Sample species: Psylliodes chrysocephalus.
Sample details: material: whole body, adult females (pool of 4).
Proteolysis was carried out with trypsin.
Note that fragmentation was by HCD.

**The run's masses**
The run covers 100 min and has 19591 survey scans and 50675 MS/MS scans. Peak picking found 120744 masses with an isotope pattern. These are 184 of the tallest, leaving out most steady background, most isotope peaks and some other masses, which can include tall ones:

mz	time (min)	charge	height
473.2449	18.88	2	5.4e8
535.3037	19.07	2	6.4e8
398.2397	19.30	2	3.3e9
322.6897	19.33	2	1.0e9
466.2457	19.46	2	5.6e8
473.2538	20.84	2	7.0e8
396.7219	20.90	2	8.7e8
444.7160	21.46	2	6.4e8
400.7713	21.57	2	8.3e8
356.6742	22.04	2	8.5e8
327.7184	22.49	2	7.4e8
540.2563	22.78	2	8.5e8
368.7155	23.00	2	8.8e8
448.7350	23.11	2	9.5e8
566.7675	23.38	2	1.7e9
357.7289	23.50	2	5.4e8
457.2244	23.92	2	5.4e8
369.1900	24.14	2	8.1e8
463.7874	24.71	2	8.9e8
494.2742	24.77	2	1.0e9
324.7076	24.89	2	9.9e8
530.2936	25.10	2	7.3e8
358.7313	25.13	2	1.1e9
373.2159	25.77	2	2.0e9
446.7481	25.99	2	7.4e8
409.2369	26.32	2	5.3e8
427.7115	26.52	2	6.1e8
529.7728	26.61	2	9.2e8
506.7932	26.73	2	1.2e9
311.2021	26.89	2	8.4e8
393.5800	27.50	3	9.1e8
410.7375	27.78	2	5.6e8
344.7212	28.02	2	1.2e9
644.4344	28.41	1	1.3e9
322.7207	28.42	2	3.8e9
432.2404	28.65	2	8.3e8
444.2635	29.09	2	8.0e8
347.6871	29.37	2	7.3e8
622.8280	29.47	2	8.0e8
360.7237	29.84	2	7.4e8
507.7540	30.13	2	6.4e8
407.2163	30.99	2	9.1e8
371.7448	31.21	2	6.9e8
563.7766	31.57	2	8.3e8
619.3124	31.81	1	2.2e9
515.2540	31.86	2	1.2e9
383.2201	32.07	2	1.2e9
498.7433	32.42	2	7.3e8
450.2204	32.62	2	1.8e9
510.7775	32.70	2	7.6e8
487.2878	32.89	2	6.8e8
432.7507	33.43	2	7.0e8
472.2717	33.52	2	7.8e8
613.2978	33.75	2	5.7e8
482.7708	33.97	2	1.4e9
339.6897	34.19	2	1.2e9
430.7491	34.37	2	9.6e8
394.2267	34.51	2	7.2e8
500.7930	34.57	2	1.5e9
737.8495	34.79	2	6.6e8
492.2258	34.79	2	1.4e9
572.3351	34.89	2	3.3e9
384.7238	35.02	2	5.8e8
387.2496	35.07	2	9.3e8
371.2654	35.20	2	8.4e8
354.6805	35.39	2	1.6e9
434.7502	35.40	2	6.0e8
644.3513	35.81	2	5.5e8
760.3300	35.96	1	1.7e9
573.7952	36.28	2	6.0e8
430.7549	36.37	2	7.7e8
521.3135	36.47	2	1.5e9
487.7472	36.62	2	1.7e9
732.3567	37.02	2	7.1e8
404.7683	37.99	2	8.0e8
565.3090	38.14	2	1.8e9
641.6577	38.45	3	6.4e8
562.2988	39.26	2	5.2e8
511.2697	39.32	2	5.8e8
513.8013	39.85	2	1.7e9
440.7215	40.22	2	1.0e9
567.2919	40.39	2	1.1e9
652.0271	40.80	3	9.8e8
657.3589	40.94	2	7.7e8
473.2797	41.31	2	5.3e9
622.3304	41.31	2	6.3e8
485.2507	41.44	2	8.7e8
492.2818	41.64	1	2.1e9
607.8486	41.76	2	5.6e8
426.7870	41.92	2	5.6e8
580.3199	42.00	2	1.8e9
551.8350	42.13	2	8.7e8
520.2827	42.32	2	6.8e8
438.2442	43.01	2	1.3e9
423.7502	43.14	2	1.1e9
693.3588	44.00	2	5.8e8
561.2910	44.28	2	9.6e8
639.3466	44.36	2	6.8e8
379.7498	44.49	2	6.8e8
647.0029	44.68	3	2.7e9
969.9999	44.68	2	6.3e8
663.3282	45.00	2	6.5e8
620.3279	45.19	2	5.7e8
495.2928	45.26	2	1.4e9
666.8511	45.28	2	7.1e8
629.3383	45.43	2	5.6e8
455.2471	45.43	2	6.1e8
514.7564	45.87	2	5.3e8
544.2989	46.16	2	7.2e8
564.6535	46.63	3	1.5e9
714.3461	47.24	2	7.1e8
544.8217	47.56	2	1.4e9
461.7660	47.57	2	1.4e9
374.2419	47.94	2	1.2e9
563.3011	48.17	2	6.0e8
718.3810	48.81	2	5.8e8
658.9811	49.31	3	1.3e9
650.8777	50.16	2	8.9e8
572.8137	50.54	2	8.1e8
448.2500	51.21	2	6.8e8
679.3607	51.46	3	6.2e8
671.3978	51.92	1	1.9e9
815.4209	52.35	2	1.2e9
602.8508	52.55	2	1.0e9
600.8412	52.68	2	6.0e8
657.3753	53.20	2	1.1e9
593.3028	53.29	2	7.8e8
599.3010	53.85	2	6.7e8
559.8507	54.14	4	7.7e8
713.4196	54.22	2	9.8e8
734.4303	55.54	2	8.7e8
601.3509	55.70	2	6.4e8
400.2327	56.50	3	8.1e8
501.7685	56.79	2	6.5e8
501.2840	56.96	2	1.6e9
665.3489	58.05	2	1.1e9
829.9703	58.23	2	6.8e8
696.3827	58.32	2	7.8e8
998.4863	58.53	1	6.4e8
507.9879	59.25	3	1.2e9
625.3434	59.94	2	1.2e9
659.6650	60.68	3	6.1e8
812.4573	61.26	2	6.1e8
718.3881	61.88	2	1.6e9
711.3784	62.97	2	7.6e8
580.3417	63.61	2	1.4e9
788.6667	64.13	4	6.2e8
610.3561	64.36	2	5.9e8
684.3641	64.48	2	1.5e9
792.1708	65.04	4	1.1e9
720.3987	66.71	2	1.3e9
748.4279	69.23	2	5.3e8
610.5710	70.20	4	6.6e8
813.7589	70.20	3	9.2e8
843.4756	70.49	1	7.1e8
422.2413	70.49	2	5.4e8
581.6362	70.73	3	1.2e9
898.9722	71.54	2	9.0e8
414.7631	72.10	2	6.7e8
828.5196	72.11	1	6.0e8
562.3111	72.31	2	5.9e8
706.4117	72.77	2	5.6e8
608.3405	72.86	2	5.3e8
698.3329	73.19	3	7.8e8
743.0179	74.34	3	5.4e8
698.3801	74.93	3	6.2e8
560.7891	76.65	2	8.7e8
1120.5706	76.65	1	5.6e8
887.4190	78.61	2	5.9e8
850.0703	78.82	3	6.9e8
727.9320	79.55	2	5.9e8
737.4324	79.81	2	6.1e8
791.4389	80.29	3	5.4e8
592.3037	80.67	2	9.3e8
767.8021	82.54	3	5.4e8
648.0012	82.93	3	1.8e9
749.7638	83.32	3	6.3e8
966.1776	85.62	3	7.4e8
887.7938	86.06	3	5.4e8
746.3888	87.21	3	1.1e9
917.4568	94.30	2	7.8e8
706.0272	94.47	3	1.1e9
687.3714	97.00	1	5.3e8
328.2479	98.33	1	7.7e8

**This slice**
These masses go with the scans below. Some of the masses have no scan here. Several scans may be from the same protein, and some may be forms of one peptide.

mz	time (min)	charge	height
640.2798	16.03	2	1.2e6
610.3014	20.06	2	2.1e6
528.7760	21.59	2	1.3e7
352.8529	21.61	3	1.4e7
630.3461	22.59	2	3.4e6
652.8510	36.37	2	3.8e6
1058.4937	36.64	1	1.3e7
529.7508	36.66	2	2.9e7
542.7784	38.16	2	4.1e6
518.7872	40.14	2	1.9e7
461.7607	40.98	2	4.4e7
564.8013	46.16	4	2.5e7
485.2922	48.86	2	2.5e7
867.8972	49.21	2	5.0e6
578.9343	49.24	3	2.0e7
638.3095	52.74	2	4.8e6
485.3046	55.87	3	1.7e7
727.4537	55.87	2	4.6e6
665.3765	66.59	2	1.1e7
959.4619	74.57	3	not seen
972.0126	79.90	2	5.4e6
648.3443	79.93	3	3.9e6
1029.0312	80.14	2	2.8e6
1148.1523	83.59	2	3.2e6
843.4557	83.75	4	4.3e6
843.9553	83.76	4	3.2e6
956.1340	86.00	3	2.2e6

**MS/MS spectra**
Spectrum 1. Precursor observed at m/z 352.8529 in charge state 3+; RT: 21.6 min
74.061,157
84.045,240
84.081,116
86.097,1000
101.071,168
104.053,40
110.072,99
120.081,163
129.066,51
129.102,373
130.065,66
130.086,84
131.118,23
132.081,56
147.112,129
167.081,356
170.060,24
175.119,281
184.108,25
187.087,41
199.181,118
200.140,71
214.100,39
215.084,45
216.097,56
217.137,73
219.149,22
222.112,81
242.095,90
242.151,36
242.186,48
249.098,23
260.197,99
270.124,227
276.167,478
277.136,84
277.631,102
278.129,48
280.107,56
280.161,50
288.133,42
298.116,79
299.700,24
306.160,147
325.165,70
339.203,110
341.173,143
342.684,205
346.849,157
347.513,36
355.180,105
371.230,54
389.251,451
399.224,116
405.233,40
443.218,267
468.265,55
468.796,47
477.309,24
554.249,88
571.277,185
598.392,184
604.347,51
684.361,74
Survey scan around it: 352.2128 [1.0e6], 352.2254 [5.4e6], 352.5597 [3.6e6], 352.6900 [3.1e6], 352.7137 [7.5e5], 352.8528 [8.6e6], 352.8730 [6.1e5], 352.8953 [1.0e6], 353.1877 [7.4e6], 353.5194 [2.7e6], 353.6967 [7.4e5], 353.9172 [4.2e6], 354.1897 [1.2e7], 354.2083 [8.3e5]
Likeliest peptide: QMLLQHMR (prob. 99%)
Source protein: Uncharacterized protein (PSYICH_LOCUS1702, A0A9P0CBI3)
Peak labels: imm. Q-NH3 84.045, imm. L/I 86.097, a1 101.071, imm. M 104.053, imm. H 110.072, y1 175.119, y3++ 222.112, b2-H2O 242.095, int(LQ) 242.151, y4-NH3++ 277.631, y2 306.160, y5++ 342.684, p-H2O+++ 346.849, b3-H2O 355.180, y6++ 399.224, y3 443.218, b4-H2O 468.265, y4-NH3 554.249, y4 571.277, y5 684.361

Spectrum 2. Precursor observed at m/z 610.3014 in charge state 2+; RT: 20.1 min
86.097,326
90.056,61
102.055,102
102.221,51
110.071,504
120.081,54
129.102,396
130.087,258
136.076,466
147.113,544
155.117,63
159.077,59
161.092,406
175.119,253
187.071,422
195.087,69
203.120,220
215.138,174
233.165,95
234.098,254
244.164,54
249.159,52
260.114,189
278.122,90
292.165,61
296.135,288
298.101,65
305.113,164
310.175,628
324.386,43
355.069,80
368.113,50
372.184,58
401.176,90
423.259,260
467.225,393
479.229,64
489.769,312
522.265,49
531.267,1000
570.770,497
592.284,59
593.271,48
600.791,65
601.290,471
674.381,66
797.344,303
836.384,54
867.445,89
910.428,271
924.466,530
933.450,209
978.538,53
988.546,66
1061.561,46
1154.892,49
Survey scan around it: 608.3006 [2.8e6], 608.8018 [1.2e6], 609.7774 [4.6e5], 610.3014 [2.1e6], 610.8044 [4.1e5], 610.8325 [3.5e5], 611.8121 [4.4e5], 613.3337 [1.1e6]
Likeliest peptide: GTHGSELDIYK (prob. 99%)
Source protein: Uncharacterized protein (PSYICH_LOCUS1702, A0A9P0CBI3)
Peak labels: imm. L/I 86.097, imm. E 102.055, imm. H 110.071, y1-H2O 129.102, y1-NH3 130.087, imm. Y 136.076, y1 147.113, b2 159.077, int(HG) 195.087, b3-H2O 278.122, y2-H2O 292.165, b3 296.135, y2 310.175, y3 423.259, y9-H2O++ 522.265, y9++ 531.267, p-H2O++ 601.290, b8 797.344, y7 867.445, b9 910.428, y8 924.466

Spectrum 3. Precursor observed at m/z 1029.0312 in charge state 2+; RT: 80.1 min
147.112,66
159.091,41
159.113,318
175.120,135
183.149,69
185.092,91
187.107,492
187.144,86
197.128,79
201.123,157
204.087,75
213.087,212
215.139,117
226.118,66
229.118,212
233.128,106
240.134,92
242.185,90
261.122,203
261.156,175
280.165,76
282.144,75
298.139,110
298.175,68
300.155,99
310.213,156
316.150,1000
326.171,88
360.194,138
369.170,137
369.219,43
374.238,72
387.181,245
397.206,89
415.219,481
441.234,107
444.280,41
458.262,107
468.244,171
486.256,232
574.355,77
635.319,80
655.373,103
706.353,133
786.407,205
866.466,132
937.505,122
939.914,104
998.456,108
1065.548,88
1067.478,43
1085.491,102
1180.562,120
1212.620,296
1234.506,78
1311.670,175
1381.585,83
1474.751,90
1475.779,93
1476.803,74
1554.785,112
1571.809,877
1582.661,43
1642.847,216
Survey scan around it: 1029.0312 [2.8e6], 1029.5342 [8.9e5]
Likeliest peptide: SVEVAPYVFQAYESILKN (prob. 99%)
Source protein: AP complex subunit beta (PSYICH_LOCUS10008, A0A9P0D5F0)
Peak labels: a2 159.113, b2 187.107, int(SI) 201.123, int(VE) 229.118, int(PY-CO) 233.128, int(LK) 242.185, int(PY) 261.122, y2 261.156, int(EVA-H2O) 282.144, b3-H2O 298.139, int(EVA) 300.155, b3 316.150, int(PYV) 360.194, y3 374.238, b4-H2O 397.206, b4 415.219, a5 458.262, b5-H2O 468.244, b5 486.256, y5 574.355, int(PYVFQ) 635.319, int(PYVFQA) 706.353, y13++ 786.407, y7 866.466, y8 937.505, y9 1065.548, y10 1212.620, y12 1474.751, y13-NH3 1554.785, y13 1571.809, y14 1642.847

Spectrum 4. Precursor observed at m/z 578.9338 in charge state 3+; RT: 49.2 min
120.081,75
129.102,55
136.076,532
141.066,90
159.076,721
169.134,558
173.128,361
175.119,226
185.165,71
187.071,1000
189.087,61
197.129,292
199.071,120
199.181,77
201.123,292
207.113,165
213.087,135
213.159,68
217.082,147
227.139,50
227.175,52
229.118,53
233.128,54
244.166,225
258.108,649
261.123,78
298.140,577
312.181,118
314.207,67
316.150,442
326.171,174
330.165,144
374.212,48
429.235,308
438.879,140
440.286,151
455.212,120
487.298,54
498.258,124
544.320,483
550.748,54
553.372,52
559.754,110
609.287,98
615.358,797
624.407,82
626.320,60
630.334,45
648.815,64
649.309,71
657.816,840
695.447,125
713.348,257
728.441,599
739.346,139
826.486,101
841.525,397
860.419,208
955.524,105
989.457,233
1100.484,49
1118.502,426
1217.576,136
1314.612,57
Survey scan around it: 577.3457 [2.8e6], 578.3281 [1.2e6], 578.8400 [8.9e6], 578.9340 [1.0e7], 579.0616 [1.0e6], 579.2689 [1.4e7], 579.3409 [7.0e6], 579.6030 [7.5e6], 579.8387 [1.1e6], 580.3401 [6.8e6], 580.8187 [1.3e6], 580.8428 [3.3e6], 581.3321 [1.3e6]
Likeliest peptide: DAAYPVEEFSQWHR (prob. 99%)
Source protein: Uncharacterized protein (PSYICH_LOCUS1702, A0A9P0CBI3)
Peak labels: imm. F 120.081, imm. Y 136.076, a2 159.076, int(PV-CO) 169.134, y1 175.119, b2 187.071, int(PV) 197.129, int(VE) 229.118, int(YP-CO) 233.128, b3 258.108, int(YP) 261.123, y2 312.181, int(PVE) 326.171, int(PVEE) 455.212, y3 498.258, y8-H2O++ 550.748, y8++ 559.754, y9++ 609.287, y4 626.320, y10-H2O++ 648.815, y10-NH3++ 649.309, y10++ 657.816, y5 713.348, y11++ 739.346, y6 860.419, y7 989.457, y8-H2O 1100.484, y8 1118.502, y9 1217.576, y10 1314.612
Further peaks fit a co-eluting peptide: SLEMAALPVPK (2+), giving b2 201.123, y2 244.166, b3 330.165, y4 440.286, y5 553.372, y6 624.407, y7 695.447, y8 826.486, y9 955.524

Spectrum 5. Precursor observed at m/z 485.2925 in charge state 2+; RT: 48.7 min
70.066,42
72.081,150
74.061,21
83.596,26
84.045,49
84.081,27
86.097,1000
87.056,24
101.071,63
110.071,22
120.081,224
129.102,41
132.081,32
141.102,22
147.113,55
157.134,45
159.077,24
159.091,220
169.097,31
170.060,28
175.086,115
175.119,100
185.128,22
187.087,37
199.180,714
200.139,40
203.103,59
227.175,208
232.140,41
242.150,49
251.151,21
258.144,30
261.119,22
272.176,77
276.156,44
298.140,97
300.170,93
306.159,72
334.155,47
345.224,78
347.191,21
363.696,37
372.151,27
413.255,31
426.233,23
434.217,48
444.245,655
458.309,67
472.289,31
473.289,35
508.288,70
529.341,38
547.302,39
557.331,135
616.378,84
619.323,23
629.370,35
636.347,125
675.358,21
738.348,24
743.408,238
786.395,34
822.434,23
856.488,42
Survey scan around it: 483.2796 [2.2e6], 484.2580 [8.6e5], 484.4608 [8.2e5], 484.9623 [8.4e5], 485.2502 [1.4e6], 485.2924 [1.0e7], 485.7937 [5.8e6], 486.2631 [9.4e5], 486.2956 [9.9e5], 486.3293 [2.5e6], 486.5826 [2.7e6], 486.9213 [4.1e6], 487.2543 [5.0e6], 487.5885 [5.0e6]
Likeliest peptide: ILWLPAEK (prob. 99%)
Source protein: AP complex subunit beta (PSYICH_LOCUS10008, A0A9P0D5F0)
Peak labels: imm. P 70.066, imm. E-H2O 84.045, imm. K-NH3 84.081, imm. L/I 86.097, y1-H2O 129.102, int(PA-CO) 141.102, y1 147.113, imm. W 159.091, int(PA) 169.097, a2 199.180, b2 227.175, y2-H2O 258.144, int(LW-CO) 272.176, y2 276.156, int(PAE) 298.140, int(LW) 300.170, y3 347.191, y6-NH3++ 363.696, b3 413.255, y4-H2O 426.233, y4 444.245, y5 557.331, y6 743.408, y7 856.488

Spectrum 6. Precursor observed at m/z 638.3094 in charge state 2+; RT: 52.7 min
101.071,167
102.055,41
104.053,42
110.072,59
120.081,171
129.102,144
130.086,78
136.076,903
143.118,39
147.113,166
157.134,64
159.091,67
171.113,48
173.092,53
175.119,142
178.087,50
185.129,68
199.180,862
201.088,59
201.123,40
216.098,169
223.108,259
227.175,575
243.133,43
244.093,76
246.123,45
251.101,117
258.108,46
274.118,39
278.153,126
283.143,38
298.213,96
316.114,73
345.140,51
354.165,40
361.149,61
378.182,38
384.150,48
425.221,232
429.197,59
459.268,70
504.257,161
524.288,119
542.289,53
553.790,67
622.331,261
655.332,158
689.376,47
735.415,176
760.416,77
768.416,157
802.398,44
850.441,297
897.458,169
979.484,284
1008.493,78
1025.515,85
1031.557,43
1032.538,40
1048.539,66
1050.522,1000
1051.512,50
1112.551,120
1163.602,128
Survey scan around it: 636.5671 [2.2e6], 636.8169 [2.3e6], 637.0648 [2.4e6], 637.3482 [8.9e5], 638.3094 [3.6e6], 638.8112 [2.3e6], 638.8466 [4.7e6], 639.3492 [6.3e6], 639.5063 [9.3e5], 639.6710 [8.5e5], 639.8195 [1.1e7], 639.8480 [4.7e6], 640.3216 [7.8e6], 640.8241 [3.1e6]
Likeliest peptide: YSQELMVFMK (prob. 99%)
Source protein: Membrane insertase YidC/Oxa/ALB C-terminal domain-containing protein (PSYICH_LOCUS13654, A0A9P0GEQ6)
Peak labels: imm. Q 101.071, imm. E 102.055, imm. M 104.053, imm. F 120.081, y1-H2O 129.102, y1-NH3 130.086, imm. Y 136.076, y1 147.113, a2 223.108, b2 251.101, y2 278.153, int(SQE) 345.140, b3-H2O 361.149, int(MVF) 378.182, y3 425.221, y8-H2O++ 504.257, y4 524.288, y5 655.332, y6 768.416, y7 897.458, y8-NH3 1008.493, y8 1025.515, y9 1112.551

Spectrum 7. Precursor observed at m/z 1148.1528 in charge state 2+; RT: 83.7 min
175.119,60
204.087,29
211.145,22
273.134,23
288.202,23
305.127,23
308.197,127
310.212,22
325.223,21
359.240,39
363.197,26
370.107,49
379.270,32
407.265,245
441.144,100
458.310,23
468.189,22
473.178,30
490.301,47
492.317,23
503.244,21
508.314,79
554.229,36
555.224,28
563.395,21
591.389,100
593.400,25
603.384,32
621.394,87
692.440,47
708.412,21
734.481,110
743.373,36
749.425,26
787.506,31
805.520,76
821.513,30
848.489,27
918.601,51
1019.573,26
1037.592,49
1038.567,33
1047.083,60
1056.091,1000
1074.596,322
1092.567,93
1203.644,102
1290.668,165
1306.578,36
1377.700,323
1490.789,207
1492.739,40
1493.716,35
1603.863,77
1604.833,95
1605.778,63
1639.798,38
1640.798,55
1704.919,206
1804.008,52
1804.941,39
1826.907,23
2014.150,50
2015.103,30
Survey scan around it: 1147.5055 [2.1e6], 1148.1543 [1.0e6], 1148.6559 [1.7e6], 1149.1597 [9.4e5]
Likeliest peptide: LAPPLVTLLSSEPEVQYVALR (prob. 99%)
Source protein: AP complex subunit beta (PSYICH_LOCUS10008, A0A9P0D5F0)
Peak labels: y1 175.119, int(PL) 211.145, y2 288.202, int(PPL) 308.197, int(PLV) 310.212, y3 359.240, int(PPLV) 407.265, y4 458.310, b5 492.317, int(PPLVT) 508.314, a6 563.395, b6 591.389, int(PPLVTL) 621.394, b7 692.440, y6 749.425, b8-H2O 787.506, b8 805.520, y7 848.489, b9 918.601, y19-H2O++ 1047.083, y19++ 1056.091, y9 1074.596, y10 1203.644, y11 1290.668, y12 1377.700, y13 1490.789, y14 1603.863, y15 1704.919, y16 1804.008, y18 2014.150

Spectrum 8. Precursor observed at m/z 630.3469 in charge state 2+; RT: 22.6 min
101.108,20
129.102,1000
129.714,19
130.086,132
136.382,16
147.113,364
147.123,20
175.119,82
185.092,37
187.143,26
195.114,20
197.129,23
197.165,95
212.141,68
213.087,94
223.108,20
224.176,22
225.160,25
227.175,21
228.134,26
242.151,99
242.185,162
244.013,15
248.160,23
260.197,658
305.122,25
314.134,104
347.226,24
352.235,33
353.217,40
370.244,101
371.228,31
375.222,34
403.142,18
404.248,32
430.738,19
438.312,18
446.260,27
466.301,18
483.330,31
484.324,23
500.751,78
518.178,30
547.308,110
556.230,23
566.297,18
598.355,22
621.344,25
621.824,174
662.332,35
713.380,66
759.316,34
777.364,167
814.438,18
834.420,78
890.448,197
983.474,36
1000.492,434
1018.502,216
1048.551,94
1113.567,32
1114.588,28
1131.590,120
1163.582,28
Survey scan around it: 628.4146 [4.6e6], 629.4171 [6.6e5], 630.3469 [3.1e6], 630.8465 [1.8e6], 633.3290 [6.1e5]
Likeliest peptide: KIQIDN(+0.98)TADIK (prob. 99%)
Source protein: Uncharacterized protein (PSYICH_LOCUS1702, A0A9P0CBI3)
Peak labels: a1 101.108, y1-H2O 129.102, y1-NH3 130.086, y1 147.113, b2-H2O 224.176, b2-NH3 225.160, int(IQ) 242.151, b2 242.185, y2 260.197, b3-H2O 352.235, b3-NH3 353.217, b3 370.244, y3 375.222, y4 446.260, b4-NH3 466.301, b4 483.330, b9++ 500.751, y5 547.308, y10++ 566.297, b5 598.355, p-H2O++ 621.344, p-NH3++ 621.824, y6 662.332, b6 713.380, y7 777.364, b7 814.438, y8 890.448, b9-NH3 983.474, b9 1000.492, y9 1018.502, b10 1113.567, y10 1131.590

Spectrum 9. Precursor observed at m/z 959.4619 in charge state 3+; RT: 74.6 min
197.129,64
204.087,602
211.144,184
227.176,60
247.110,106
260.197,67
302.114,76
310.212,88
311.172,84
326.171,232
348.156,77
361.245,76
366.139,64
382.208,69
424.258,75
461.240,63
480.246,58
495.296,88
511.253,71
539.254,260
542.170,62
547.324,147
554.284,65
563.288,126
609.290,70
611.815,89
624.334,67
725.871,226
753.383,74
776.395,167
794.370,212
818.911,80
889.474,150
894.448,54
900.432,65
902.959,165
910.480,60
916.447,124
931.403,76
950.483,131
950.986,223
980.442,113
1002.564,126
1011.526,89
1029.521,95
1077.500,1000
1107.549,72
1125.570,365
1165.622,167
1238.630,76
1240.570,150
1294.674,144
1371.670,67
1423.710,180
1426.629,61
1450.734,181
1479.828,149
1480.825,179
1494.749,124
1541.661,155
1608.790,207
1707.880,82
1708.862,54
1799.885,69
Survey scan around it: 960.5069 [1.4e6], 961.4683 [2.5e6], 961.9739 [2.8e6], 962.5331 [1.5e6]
Likeliest peptide: SPYLLQHATNPIDWYPWGQEAFDK (prob. 99%)
Source protein: Spermatogenesis-associated protein 20-like TRX domain-containing protein (PSYICH_LOCUS1759, A0A9P0CKQ5)
Peak labels: int(PI) 211.144, int(LL) 227.176, int(DW) 302.114, int(PID) 326.171, b3 348.156, b4 461.240, y4 480.246, y9++ 539.254, b10-H2O++ 554.284, b10++ 563.288, y5 609.290, b11++ 611.815, b13++ 725.871, y7 794.370, b14++ 818.911, b8 910.480, y8 980.442, b9 1011.526, y9 1077.500, b10-H2O 1107.549, b10 1125.570, y10 1240.570, b13 1450.734, y12 1541.661, b15 1799.885

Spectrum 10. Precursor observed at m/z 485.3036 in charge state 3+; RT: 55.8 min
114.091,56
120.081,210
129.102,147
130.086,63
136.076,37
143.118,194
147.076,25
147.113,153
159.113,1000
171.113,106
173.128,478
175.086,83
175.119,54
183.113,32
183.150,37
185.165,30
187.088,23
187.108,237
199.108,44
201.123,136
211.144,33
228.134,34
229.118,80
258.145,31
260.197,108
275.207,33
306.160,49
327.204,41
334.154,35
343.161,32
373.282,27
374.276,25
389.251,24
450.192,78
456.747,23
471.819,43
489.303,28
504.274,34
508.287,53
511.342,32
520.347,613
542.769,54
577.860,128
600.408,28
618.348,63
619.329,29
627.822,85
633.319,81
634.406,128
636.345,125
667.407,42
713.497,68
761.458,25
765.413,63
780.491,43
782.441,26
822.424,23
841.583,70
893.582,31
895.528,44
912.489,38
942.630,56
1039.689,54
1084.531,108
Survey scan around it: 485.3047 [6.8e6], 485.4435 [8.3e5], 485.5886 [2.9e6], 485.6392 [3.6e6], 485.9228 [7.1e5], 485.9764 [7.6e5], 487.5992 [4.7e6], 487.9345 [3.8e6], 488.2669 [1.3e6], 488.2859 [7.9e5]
Likeliest peptide: SVIDPTKLNIIIK (prob. 99%)
Source protein: Uncharacterized protein (PSYICH_LOCUS1702, A0A9P0CBI3)
Peak labels: y1-H2O 129.102, y1-NH3 130.086, y1 147.113, a2 159.113, int(PT-CO) 171.113, b2 187.108, int(PT) 199.108, int(ID-CO) 201.123, int(LN) 228.134, int(ID) 229.118, y2 260.197, int(PTK) 327.204, y3 373.282, y8++ 471.819, y9-H2O++ 511.342, y9++ 520.347, y10++ 577.860, y5 600.408, y11++ 634.406, y6 713.497, y7 841.583, y8 942.630, y9 1039.689

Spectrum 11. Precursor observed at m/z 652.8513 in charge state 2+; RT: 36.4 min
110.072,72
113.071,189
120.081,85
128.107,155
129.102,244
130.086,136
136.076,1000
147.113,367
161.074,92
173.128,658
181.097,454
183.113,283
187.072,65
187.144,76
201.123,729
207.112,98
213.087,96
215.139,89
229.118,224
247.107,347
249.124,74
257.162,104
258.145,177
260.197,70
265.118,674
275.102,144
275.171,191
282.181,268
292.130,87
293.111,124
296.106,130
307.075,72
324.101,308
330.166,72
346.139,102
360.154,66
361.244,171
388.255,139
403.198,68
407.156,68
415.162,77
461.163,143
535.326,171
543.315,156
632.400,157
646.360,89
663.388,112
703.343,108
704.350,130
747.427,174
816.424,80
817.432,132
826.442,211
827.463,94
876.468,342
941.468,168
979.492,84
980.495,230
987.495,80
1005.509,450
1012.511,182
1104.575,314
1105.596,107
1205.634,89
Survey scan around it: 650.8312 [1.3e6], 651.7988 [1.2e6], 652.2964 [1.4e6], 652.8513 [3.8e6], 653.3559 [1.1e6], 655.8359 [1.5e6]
Likeliest peptide: VTVEEDGTITIK (prob. 99%)
Source protein: Uncharacterized protein (PSYICH_LOCUS1702, A0A9P0CBI3)
Peak labels: y1-H2O 129.102, y1-NH3 130.086, y1 147.113, a2 173.128, b2-H2O 183.113, b2 201.123, y2 260.197, b3-H2O 282.181, int(TVE) 330.166, y3 361.244, y6 632.400, y7 747.427, y8 876.468, y9-H2O 987.495, y9 1005.509, y10 1104.575, y11 1205.634

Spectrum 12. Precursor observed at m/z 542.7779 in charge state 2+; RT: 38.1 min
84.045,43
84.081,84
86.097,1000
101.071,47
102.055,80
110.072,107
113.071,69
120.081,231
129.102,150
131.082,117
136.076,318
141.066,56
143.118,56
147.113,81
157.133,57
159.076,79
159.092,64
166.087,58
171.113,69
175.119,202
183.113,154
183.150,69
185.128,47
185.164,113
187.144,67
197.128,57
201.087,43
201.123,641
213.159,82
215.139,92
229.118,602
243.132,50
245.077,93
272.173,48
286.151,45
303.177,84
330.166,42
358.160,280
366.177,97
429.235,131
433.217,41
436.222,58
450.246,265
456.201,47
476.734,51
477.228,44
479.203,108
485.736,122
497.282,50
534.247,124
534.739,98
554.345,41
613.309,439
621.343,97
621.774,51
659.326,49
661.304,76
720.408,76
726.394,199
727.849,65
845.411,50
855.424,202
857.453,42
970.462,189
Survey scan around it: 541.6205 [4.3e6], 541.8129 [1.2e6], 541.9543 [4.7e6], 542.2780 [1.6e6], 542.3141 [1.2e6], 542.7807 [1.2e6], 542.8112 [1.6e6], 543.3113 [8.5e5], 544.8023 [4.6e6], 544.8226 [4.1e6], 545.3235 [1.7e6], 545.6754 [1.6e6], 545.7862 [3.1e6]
Likeliest peptide: LDELYFQR via the M+1 peak (prob. 99%)
Source protein: Membrane insertase YidC/Oxa/ALB C-terminal domain-containing protein (PSYICH_LOCUS13654, A0A9P0GEQ6)
Peak labels: imm. E-H2O 84.045, imm. L/I 86.097, imm. Q 101.071, imm. E 102.055, imm. F 120.081, imm. Y 136.076, y1 175.119, a2 201.123, int(EL-CO) 215.139, b2 229.118, int(EL) 243.132, int(DE) 245.077, y2-NH3 286.151, y2 303.177, a3 330.166, b3 358.160, y3-NH3 433.217, y3 450.246, y7-H2O++ 476.734, y7++ 485.736, y4 613.309, y5 726.394, y7 970.462

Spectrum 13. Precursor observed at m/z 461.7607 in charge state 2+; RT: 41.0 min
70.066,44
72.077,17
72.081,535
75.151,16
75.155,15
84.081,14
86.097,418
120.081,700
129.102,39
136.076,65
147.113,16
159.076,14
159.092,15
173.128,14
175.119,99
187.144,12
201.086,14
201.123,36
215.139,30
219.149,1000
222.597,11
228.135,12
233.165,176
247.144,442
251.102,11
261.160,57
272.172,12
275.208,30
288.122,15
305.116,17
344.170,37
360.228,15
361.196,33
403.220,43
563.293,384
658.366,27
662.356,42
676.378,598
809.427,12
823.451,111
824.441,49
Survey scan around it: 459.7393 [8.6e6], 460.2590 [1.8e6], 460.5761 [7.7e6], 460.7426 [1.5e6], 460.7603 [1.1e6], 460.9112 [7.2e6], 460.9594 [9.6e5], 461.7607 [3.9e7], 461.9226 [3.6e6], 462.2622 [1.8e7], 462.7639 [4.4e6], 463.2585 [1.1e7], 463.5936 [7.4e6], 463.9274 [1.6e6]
Likeliest peptide: VFLTTWR (prob. 98%)
Source protein: AP complex subunit beta (PSYICH_LOCUS10008, A0A9P0D5F0)
Peak labels: imm. V 72.081, imm. L/I 86.097, imm. F 120.081, imm. W 159.092, y1 175.119, int(LT-CO) 187.144, int(LT) 215.139, a2 219.149, int(FL-CO) 233.165, b2 247.144, int(FL) 261.160, y2-NH3 344.170, b3 360.228, y2 361.196, y6-H2O++ 403.220, y4 563.293, y5-H2O 658.366, y5 676.378, y6 823.451

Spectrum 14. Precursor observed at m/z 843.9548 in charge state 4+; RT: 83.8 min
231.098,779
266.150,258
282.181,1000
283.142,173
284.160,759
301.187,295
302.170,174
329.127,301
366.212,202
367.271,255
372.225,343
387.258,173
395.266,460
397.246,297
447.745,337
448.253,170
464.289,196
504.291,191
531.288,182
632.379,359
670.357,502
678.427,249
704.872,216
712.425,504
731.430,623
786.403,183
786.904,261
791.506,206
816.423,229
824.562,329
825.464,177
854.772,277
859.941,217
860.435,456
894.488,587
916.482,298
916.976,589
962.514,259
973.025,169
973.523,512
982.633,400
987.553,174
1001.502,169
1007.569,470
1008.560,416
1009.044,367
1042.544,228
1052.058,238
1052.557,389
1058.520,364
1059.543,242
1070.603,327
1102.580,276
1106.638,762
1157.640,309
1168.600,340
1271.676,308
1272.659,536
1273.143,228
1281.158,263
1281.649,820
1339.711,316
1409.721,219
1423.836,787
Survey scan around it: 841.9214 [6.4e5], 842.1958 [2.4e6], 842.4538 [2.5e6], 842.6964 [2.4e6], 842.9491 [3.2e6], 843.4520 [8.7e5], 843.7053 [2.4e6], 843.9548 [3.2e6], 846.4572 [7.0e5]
Likeliest peptide: LTSLPIALPEMTSALLFYHNSPNQVFIAGPK via the M+3 peak (prob. 90%); else LTSLPIALPEMTSALLFYHN(+0.98)SPNQVFIAGPK via the M+2 peak (prob. 5%)
Source protein: Spermatogenesis-associated protein 20-like TRX domain-containing protein (PSYICH_LOCUS1759, A0A9P0CKQ5)
Peak labels for the leading candidate: int(PIA) 282.181, b3-H2O 284.160, y3 301.187, b3 302.170, y4 372.225, int(LPIA) 395.266, b4-H2O 397.246, y6 632.379, b7-H2O 678.427, y13++ 704.872, y14++ 786.403, y14++ iso1 786.904, b8-H2O 791.506, y15++ 859.941, y16++ 916.482, y16++ iso1 916.976, y17++ 973.025, y17++ iso1 973.523, y19++ 1052.058, y29+++ 1052.557, y10 1070.603, y20++ 1102.580, y11 1157.640, y12 1271.676, y23++ 1281.158, y23++ iso1 1281.649

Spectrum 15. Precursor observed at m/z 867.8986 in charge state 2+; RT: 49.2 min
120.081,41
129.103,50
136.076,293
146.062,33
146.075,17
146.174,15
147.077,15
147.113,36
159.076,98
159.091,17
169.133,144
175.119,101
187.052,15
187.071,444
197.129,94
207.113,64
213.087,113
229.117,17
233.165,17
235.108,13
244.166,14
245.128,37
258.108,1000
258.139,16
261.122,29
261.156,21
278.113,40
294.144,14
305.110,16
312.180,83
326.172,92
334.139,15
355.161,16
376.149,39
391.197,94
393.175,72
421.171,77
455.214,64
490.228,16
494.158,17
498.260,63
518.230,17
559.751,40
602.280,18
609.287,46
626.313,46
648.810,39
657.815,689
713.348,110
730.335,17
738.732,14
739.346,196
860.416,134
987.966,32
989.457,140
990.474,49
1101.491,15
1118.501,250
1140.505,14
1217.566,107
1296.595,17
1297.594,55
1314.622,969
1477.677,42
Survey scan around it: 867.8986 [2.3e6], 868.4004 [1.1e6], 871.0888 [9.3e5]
Same neutral mass as scan 4, at another charge and at about the same time. Shared peaks include that scan's y7, y8, y8++, y9, y9++, y10, y10++ and y11++.
Likeliest peptide: DAAYPVEEFSQWHR (prob. 99%)
Source protein: Uncharacterized protein (PSYICH_LOCUS1702, A0A9P0CBI3)
Peak labels: imm. F 120.081, imm. Y 136.076, a2 159.076, imm. W 159.091, int(PV-CO) 169.133, y1 175.119, b2 187.071, int(PV) 197.129, int(AY-CO) 207.113, int(VE) 229.117, int(AY) 235.108, b3 258.108, int(YP) 261.122, y2 312.180, int(PVE) 326.172, a4 393.175, b4 421.171, int(PVEE) 455.214, a5 490.228, y3 498.260, b5 518.230, y8++ 559.751, int(PVEEF) 602.280, y9++ 609.287, y4 626.313, y10-H2O++ 648.810, y10++ 657.815, y5 713.348, y11-H2O++ 730.335, y11++ 739.346, y6 860.416, y7 989.457, y8 1118.501, y9 1217.566, y10-NH3 1297.594, y10 1314.622, y11 1477.677

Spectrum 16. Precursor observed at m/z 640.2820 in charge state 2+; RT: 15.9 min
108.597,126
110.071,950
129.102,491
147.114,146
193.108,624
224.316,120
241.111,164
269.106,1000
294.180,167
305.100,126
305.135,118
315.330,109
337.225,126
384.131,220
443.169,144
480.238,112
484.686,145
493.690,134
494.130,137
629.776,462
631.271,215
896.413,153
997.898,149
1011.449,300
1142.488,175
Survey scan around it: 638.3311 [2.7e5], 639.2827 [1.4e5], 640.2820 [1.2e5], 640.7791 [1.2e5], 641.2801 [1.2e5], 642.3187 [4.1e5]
Likeliest peptide: unknown

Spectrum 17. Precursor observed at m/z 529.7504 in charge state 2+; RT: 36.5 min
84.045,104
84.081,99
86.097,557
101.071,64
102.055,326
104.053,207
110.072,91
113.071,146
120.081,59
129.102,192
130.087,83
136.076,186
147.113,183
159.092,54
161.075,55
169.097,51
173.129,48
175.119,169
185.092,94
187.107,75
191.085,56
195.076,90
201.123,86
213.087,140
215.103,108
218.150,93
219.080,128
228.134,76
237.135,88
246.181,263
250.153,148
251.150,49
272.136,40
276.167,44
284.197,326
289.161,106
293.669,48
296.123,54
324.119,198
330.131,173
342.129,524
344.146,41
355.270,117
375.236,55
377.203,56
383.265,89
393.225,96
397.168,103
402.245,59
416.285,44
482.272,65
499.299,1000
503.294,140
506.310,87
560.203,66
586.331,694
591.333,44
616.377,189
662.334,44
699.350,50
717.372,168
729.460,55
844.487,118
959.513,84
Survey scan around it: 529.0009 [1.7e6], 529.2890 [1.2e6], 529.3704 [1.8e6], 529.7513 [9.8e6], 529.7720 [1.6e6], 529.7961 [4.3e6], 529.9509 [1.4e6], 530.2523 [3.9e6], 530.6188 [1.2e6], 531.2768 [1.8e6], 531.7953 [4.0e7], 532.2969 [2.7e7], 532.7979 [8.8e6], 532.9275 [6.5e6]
Likeliest peptide: (-17.03)-QTEMSPLNR (prob. 99%)
Source protein: Uncharacterized protein (PSYICH_LOCUS1702, A0A9P0CBI3)
Peak labels: a1 84.045, imm. L/I 86.097, imm. Q 101.071, imm. E 102.055, imm. M 104.053, y1 175.119, a2 185.092, int(MS-CO) 191.085, b2-H2O 195.076, b2 213.087, int(MS) 219.080, int(LN) 228.134, y4++ 250.153, y2-NH3 272.136, y2 289.161, y5++ 293.669, b3-H2O 324.119, b3 342.129, y3 402.245, y4-NH3 482.272, y4 499.299, b5 560.203, y5 586.331, y6 717.372
Further peaks fit a co-eluting peptide: VDDLLQVTR (2+), giving b2 215.103, y2 276.167, b3 330.131, y3 375.236, y4 503.294, y5 616.377, y6 729.460, y7 844.487, y8 959.513

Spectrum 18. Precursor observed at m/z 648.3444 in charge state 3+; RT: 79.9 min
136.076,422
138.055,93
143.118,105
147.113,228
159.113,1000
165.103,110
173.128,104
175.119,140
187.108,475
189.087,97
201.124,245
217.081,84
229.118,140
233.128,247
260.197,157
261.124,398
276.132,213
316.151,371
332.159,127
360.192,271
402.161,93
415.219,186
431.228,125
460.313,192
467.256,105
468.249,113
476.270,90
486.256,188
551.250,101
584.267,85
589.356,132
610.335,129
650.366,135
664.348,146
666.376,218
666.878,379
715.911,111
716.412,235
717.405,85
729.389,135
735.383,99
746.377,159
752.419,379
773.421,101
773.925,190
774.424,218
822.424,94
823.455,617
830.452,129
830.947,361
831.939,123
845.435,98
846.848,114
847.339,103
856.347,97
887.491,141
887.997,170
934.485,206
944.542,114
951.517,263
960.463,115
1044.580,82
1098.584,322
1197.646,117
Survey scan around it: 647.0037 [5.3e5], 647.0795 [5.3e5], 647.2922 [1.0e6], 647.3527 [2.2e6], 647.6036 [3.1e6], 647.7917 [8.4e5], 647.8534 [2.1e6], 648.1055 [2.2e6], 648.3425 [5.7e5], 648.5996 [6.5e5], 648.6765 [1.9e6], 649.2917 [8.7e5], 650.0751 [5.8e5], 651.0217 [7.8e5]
Against scan 3, the neutral mass is about 114.04 Da lighter. Shared peaks include that scan's b2, b3, b4 and b5. Moved by the same mass: scan 3's y3 to 260.197 (y2 here), y5 to 460.313 (y4 here), y7 to 752.419 (y6 here), y8 to 823.455 (y7 here), y9 to 951.517 (y8 here).
Likeliest peptide: SVEVAPYVFQAYESILK (prob. 99%)
Source protein: AP complex subunit beta (PSYICH_LOCUS10008, A0A9P0D5F0)
Peak labels: imm. Y 136.076, y1 147.113, a2 159.113, int(SI-CO) 173.128, b2 187.108, int(ES-CO) 189.087, int(SI) 201.124, int(ES) 217.081, int(VE) 229.118, int(PY-CO) 233.128, y2 260.197, int(PY) 261.124, int(FQ) 276.132, b3 316.151, int(APY) 332.159, int(PYV) 360.192, b4 415.219, int(VAPY) 431.228, y4 460.313, y8-H2O++ 467.256, b5-H2O 468.249, b5 486.256, y5 589.356, y12++ 729.389, b7 746.377, y6 752.419, y7 823.455, b8 845.435, y8-NH3 934.485, y8 951.517, y9 1098.584, y10 1197.646

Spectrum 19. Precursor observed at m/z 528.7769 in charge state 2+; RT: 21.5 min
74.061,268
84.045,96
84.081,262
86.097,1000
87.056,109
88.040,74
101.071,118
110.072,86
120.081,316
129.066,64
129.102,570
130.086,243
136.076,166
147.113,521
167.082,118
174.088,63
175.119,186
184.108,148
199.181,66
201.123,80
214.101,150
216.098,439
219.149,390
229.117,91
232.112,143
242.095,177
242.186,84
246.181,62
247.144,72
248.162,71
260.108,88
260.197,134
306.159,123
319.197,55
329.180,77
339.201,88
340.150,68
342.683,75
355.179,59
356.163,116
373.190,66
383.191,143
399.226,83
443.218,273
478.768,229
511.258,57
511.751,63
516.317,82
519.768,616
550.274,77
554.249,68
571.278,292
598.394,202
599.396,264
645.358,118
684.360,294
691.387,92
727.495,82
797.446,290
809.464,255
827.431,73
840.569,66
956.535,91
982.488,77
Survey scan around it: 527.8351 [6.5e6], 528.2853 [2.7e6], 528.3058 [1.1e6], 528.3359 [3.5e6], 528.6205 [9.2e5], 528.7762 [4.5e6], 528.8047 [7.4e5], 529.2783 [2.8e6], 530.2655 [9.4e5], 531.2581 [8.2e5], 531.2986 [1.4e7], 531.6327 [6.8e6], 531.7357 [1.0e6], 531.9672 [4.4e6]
The same neutral mass as scan 1, at another charge and at about the same time. Recurring here: that scan's y1, y2, y3, y4, y5, y5++ and y6++.
Likeliest peptide: QMLLQHMR (prob. 99%)
Source protein: Uncharacterized protein (PSYICH_LOCUS1702, A0A9P0CBI3)
Peak labels: imm. Q-NH3 84.045, imm. L/I 86.097, a1 101.071, imm. H 110.072, y1 175.119, a2 232.112, b2-H2O 242.095, b2 260.108, y2 306.159, y5++ 342.683, b3-H2O 355.179, b3-NH3 356.163, b3 373.190, y6++ 399.226, y3 443.218, p-H2O++ 519.768, y4-NH3 554.249, y4 571.278, y5 684.360, y6 797.446

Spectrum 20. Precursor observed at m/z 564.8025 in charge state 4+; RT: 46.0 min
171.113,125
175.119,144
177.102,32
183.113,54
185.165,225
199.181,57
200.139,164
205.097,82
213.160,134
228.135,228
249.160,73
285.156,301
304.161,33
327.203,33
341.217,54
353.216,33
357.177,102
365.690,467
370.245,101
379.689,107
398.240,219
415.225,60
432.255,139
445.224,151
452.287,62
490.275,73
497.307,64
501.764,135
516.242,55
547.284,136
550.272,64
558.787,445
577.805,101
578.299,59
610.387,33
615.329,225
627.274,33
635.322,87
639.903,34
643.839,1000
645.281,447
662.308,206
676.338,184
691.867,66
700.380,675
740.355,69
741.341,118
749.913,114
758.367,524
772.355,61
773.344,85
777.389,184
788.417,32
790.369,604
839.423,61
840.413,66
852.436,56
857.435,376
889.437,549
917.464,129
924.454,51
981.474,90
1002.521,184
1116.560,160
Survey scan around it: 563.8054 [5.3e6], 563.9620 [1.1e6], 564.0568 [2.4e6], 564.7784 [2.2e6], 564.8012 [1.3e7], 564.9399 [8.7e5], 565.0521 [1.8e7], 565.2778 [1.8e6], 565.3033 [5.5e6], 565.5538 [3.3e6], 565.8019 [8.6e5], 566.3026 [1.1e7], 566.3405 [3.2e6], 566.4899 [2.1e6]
Likeliest peptide: GDTKNELVLGLNLVQDDKER (prob. 75%)
Peak labels: int(LG) 171.113, y1 175.119, int(LV-CO) 185.165, int(LN-CO) 200.139, int(LV) 213.160, int(LN) 228.135, int(GLN) 285.156, y2 304.161, int(NLV) 327.203, int(LNL) 341.217, int(NEL) 357.177, b7++ 379.689, int(LGLN) 398.240, y3-NH3 415.225, y3 432.255, y7++ 445.224, y8++ 501.764, b5 516.242, y4 547.284, y9-NH3++ 550.272, y9++ 558.787, y10++ 615.329, b6-H2O 627.274, y11-NH3++ 635.322, y11++ 643.839, b6 645.281, y5 662.308, y12-NH3++ 691.867, y12++ 700.380, b7-H2O 740.355, b7-NH3 741.341, y13++ 749.913, b7 758.367, y6-H2O 772.355, y6-NH3 773.344, y6 790.369, b8-H2O 839.423, b8-NH3 840.413, b8 857.435, y7 889.437, y8 1002.521, y9 1116.560

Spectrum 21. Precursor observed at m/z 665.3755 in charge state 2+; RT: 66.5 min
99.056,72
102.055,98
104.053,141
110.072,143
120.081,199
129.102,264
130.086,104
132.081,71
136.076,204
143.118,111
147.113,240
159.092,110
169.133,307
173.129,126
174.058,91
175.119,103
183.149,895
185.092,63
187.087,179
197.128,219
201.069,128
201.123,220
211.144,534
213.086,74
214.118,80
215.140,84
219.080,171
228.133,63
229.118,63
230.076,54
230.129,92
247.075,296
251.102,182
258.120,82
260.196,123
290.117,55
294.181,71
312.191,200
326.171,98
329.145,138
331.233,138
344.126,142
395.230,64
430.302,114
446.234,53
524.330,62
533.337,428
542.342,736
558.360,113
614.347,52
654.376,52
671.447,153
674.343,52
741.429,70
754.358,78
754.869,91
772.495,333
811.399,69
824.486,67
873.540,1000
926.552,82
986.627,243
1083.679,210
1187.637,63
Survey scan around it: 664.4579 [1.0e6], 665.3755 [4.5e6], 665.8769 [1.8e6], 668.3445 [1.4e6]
Likeliest peptide: MDPLTTLQVAIK (prob. 99%)
Source protein: AP complex subunit beta (PSYICH_LOCUS10008, A0A9P0D5F0)
Peak labels: imm. M 104.053, y1-H2O 129.102, y1-NH3 130.086, y1 147.113, int(PL-CO) 183.149, int(DP-CO) 185.092, int(LT-H2O) 197.128, int(PL) 211.144, int(DP) 213.086, int(LT) 215.140, a2 219.080, int(QV) 228.133, b2 247.075, y2 260.196, int(PLT-H2O) 294.181, int(PLT) 312.191, int(DPL) 326.171, y3 331.233, b3 344.126, y4 430.302, y10-H2O++ 533.337, y10++ 542.342, y5 558.360, y6 671.447, y7 772.495, y8 873.540, y9 986.627, y10 1083.679

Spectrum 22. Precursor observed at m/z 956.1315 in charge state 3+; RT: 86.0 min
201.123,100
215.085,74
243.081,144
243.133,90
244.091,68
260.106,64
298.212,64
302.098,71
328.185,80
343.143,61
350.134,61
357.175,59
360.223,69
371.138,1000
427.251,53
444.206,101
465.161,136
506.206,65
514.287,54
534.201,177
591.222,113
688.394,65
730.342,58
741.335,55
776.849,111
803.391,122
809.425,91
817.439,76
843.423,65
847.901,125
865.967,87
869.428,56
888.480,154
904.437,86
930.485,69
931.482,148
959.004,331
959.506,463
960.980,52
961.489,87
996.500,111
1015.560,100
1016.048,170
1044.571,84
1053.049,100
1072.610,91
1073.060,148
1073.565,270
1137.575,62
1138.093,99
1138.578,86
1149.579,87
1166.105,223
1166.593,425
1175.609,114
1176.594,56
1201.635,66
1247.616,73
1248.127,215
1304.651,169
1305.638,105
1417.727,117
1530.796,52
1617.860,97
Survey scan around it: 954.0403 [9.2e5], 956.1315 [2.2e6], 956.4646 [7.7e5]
Likeliest peptide: QMQYGEDLGELSPIEMLKEQELER via the M+1 peak (prob. 90%)
Source protein: Uncharacterized protein (PSYICH_LOCUS1702, A0A9P0CBI3)
Peak labels: b2-NH3 243.081, b2 260.106, int(GED) 302.098, int(YGE) 350.134, b3-NH3 371.138, int(YGED) 465.161, b4-NH3 534.201, b5-NH3 591.222, y6 803.391, y22+++ 869.428, y7 931.482, y8 1044.571, y9 1175.609, y10 1304.651, y11 1417.727

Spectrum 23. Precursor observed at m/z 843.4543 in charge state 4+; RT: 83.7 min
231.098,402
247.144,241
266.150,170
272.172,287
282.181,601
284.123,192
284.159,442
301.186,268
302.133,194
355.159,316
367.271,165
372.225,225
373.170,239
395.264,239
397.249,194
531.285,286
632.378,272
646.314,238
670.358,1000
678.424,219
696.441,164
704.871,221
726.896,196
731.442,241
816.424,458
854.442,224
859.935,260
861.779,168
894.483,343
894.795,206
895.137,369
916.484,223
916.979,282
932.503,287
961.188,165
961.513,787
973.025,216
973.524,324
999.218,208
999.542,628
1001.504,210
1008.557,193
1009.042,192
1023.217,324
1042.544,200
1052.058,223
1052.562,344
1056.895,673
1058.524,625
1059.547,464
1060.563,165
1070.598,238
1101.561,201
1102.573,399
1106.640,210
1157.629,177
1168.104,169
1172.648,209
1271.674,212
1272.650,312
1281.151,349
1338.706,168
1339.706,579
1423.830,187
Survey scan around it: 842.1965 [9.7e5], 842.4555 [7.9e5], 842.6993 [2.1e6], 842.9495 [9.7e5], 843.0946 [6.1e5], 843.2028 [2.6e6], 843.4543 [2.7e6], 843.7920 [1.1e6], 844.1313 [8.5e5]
Likeliest peptide: LTSLPIALPEMTSALLFYHNSPNQVFIAGPK via the M+1 peak (prob. 99%)
Source protein: Spermatogenesis-associated protein 20-like TRX domain-containing protein (PSYICH_LOCUS1759, A0A9P0CKQ5)
Peak labels: int(PIA) 282.181, b3-H2O 284.159, y3 301.186, y4 372.225, int(LPIA) 395.264, b4-H2O 397.249, y6 632.378, b7-H2O 678.424, b7 696.441, y13++ 704.871, y7 731.442, y23+++ 854.442, y15++ 859.935, y16++ 916.484, y16++ iso1 916.979, y17++ 973.025, y17++ iso1 973.524, y18-H2O++ 999.542, y18++ 1008.557, y19++ 1052.058, y29+++ 1052.562, y10 1070.598, y20++ 1102.573, y11 1157.629, y21++ 1168.104, y12 1271.674, y23-NH3++ 1272.650, y23++ 1281.151

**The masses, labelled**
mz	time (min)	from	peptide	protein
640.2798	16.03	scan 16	unknown	-
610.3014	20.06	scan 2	GTHGSELDIYK	Uncharacterized protein (A0A9P0CBI3)
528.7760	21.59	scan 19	QMLLQHMR	Uncharacterized protein (A0A9P0CBI3)
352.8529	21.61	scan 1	QMLLQHMR	Uncharacterized protein (A0A9P0CBI3)
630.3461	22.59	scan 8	KIQIDN(+0.98)TADIK	Uncharacterized protein (A0A9P0CBI3)
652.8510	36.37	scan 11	VTVEEDGTITIK	Uncharacterized protein (A0A9P0CBI3)
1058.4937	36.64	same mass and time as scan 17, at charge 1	(-17.03)-QTEMSPLNR	Uncharacterized protein (A0A9P0CBI3)
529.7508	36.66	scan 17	(-17.03)-QTEMSPLNR	Uncharacterized protein (A0A9P0CBI3)
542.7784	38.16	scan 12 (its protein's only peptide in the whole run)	LDELYFQR via the M+1 peak	Membrane insertase YidC/Oxa/ALB C-terminal domain-containing protein (A0A9P0GEQ6) (rests on one peptide)
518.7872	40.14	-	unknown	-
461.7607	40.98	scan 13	VFLTTWR	AP complex subunit beta (A0A9P0D5F0)
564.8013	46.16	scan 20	GDTKNELVLGLNLVQDDKER (uncertain)	-
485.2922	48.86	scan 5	ILWLPAEK	AP complex subunit beta (A0A9P0D5F0)
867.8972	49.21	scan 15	DAAYPVEEFSQWHR	Uncharacterized protein (A0A9P0CBI3)
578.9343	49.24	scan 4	DAAYPVEEFSQWHR	Uncharacterized protein (A0A9P0CBI3)
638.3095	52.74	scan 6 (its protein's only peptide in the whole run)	YSQELMVFMK	Membrane insertase YidC/Oxa/ALB C-terminal domain-containing protein (A0A9P0GEQ6) (rests on one peptide)
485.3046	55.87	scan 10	SVIDPTKLNIIIK	Uncharacterized protein (A0A9P0CBI3)
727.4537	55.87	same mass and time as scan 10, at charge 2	SVIDPTKLNIIIK	Uncharacterized protein (A0A9P0CBI3)
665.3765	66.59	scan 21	MDPLTTLQVAIK	AP complex subunit beta (A0A9P0D5F0)
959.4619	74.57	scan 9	SPYLLQHATNPIDWYPWGQEAFDK	Spermatogenesis-associated protein 20-like TRX domain-containing protein (A0A9P0CKQ5)
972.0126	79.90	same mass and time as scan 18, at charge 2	SVEVAPYVFQAYESILK	AP complex subunit beta (A0A9P0D5F0)
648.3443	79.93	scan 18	SVEVAPYVFQAYESILK	AP complex subunit beta (A0A9P0D5F0)
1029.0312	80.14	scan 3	SVEVAPYVFQAYESILKN	AP complex subunit beta (A0A9P0D5F0)
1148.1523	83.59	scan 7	LAPPLVTLLSSEPEVQYVALR	AP complex subunit beta (A0A9P0D5F0)
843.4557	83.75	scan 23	LTSLPIALPEMTSALLFYHNSPNQVFIAGPK via the M+1 peak	Spermatogenesis-associated protein 20-like TRX domain-containing protein (A0A9P0CKQ5)
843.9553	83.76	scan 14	LTSLPIALPEMTSALLFYHNSPNQVFIAGPK via the M+3 peak	Spermatogenesis-associated protein 20-like TRX domain-containing protein (A0A9P0CKQ5)
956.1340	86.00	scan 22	QMQYGEDLGELSPIEMLKEQELER via the M+1 peak	Uncharacterized protein (A0A9P0CBI3)

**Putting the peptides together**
- Scans 1, 2, 4, 8, 10, 11, 15, 17, 19 and 22: 8 peptides of Uncharacterized protein (PSYICH_LOCUS1702, A0A9P0CBI3). These scans cover residues 24-59, 67-77, 175-188, 231-262 and 280-288 of its 375 residues.
- Scans 3, 5, 7, 13, 18 and 21: 6 peptides of AP complex subunit beta (PSYICH_LOCUS10008, A0A9P0D5F0). These scans cover residues 285-305, 697-704, 781-792, 820-826 and 904-921 of its 921 residues.
- Scans 6 and 12: 2 peptides of Membrane insertase YidC/Oxa/ALB C-terminal domain-containing protein (PSYICH_LOCUS13654, A0A9P0GEQ6). These scans cover residues 269-278 and 457-464 of its 496 residues.
- Scans 9, 14 and 23: 2 peptides of Spermatogenesis-associated protein 20-like TRX domain-containing protein (PSYICH_LOCUS1759, A0A9P0CKQ5). These scans cover residues 91-114 and 695-725 of its 809 residues.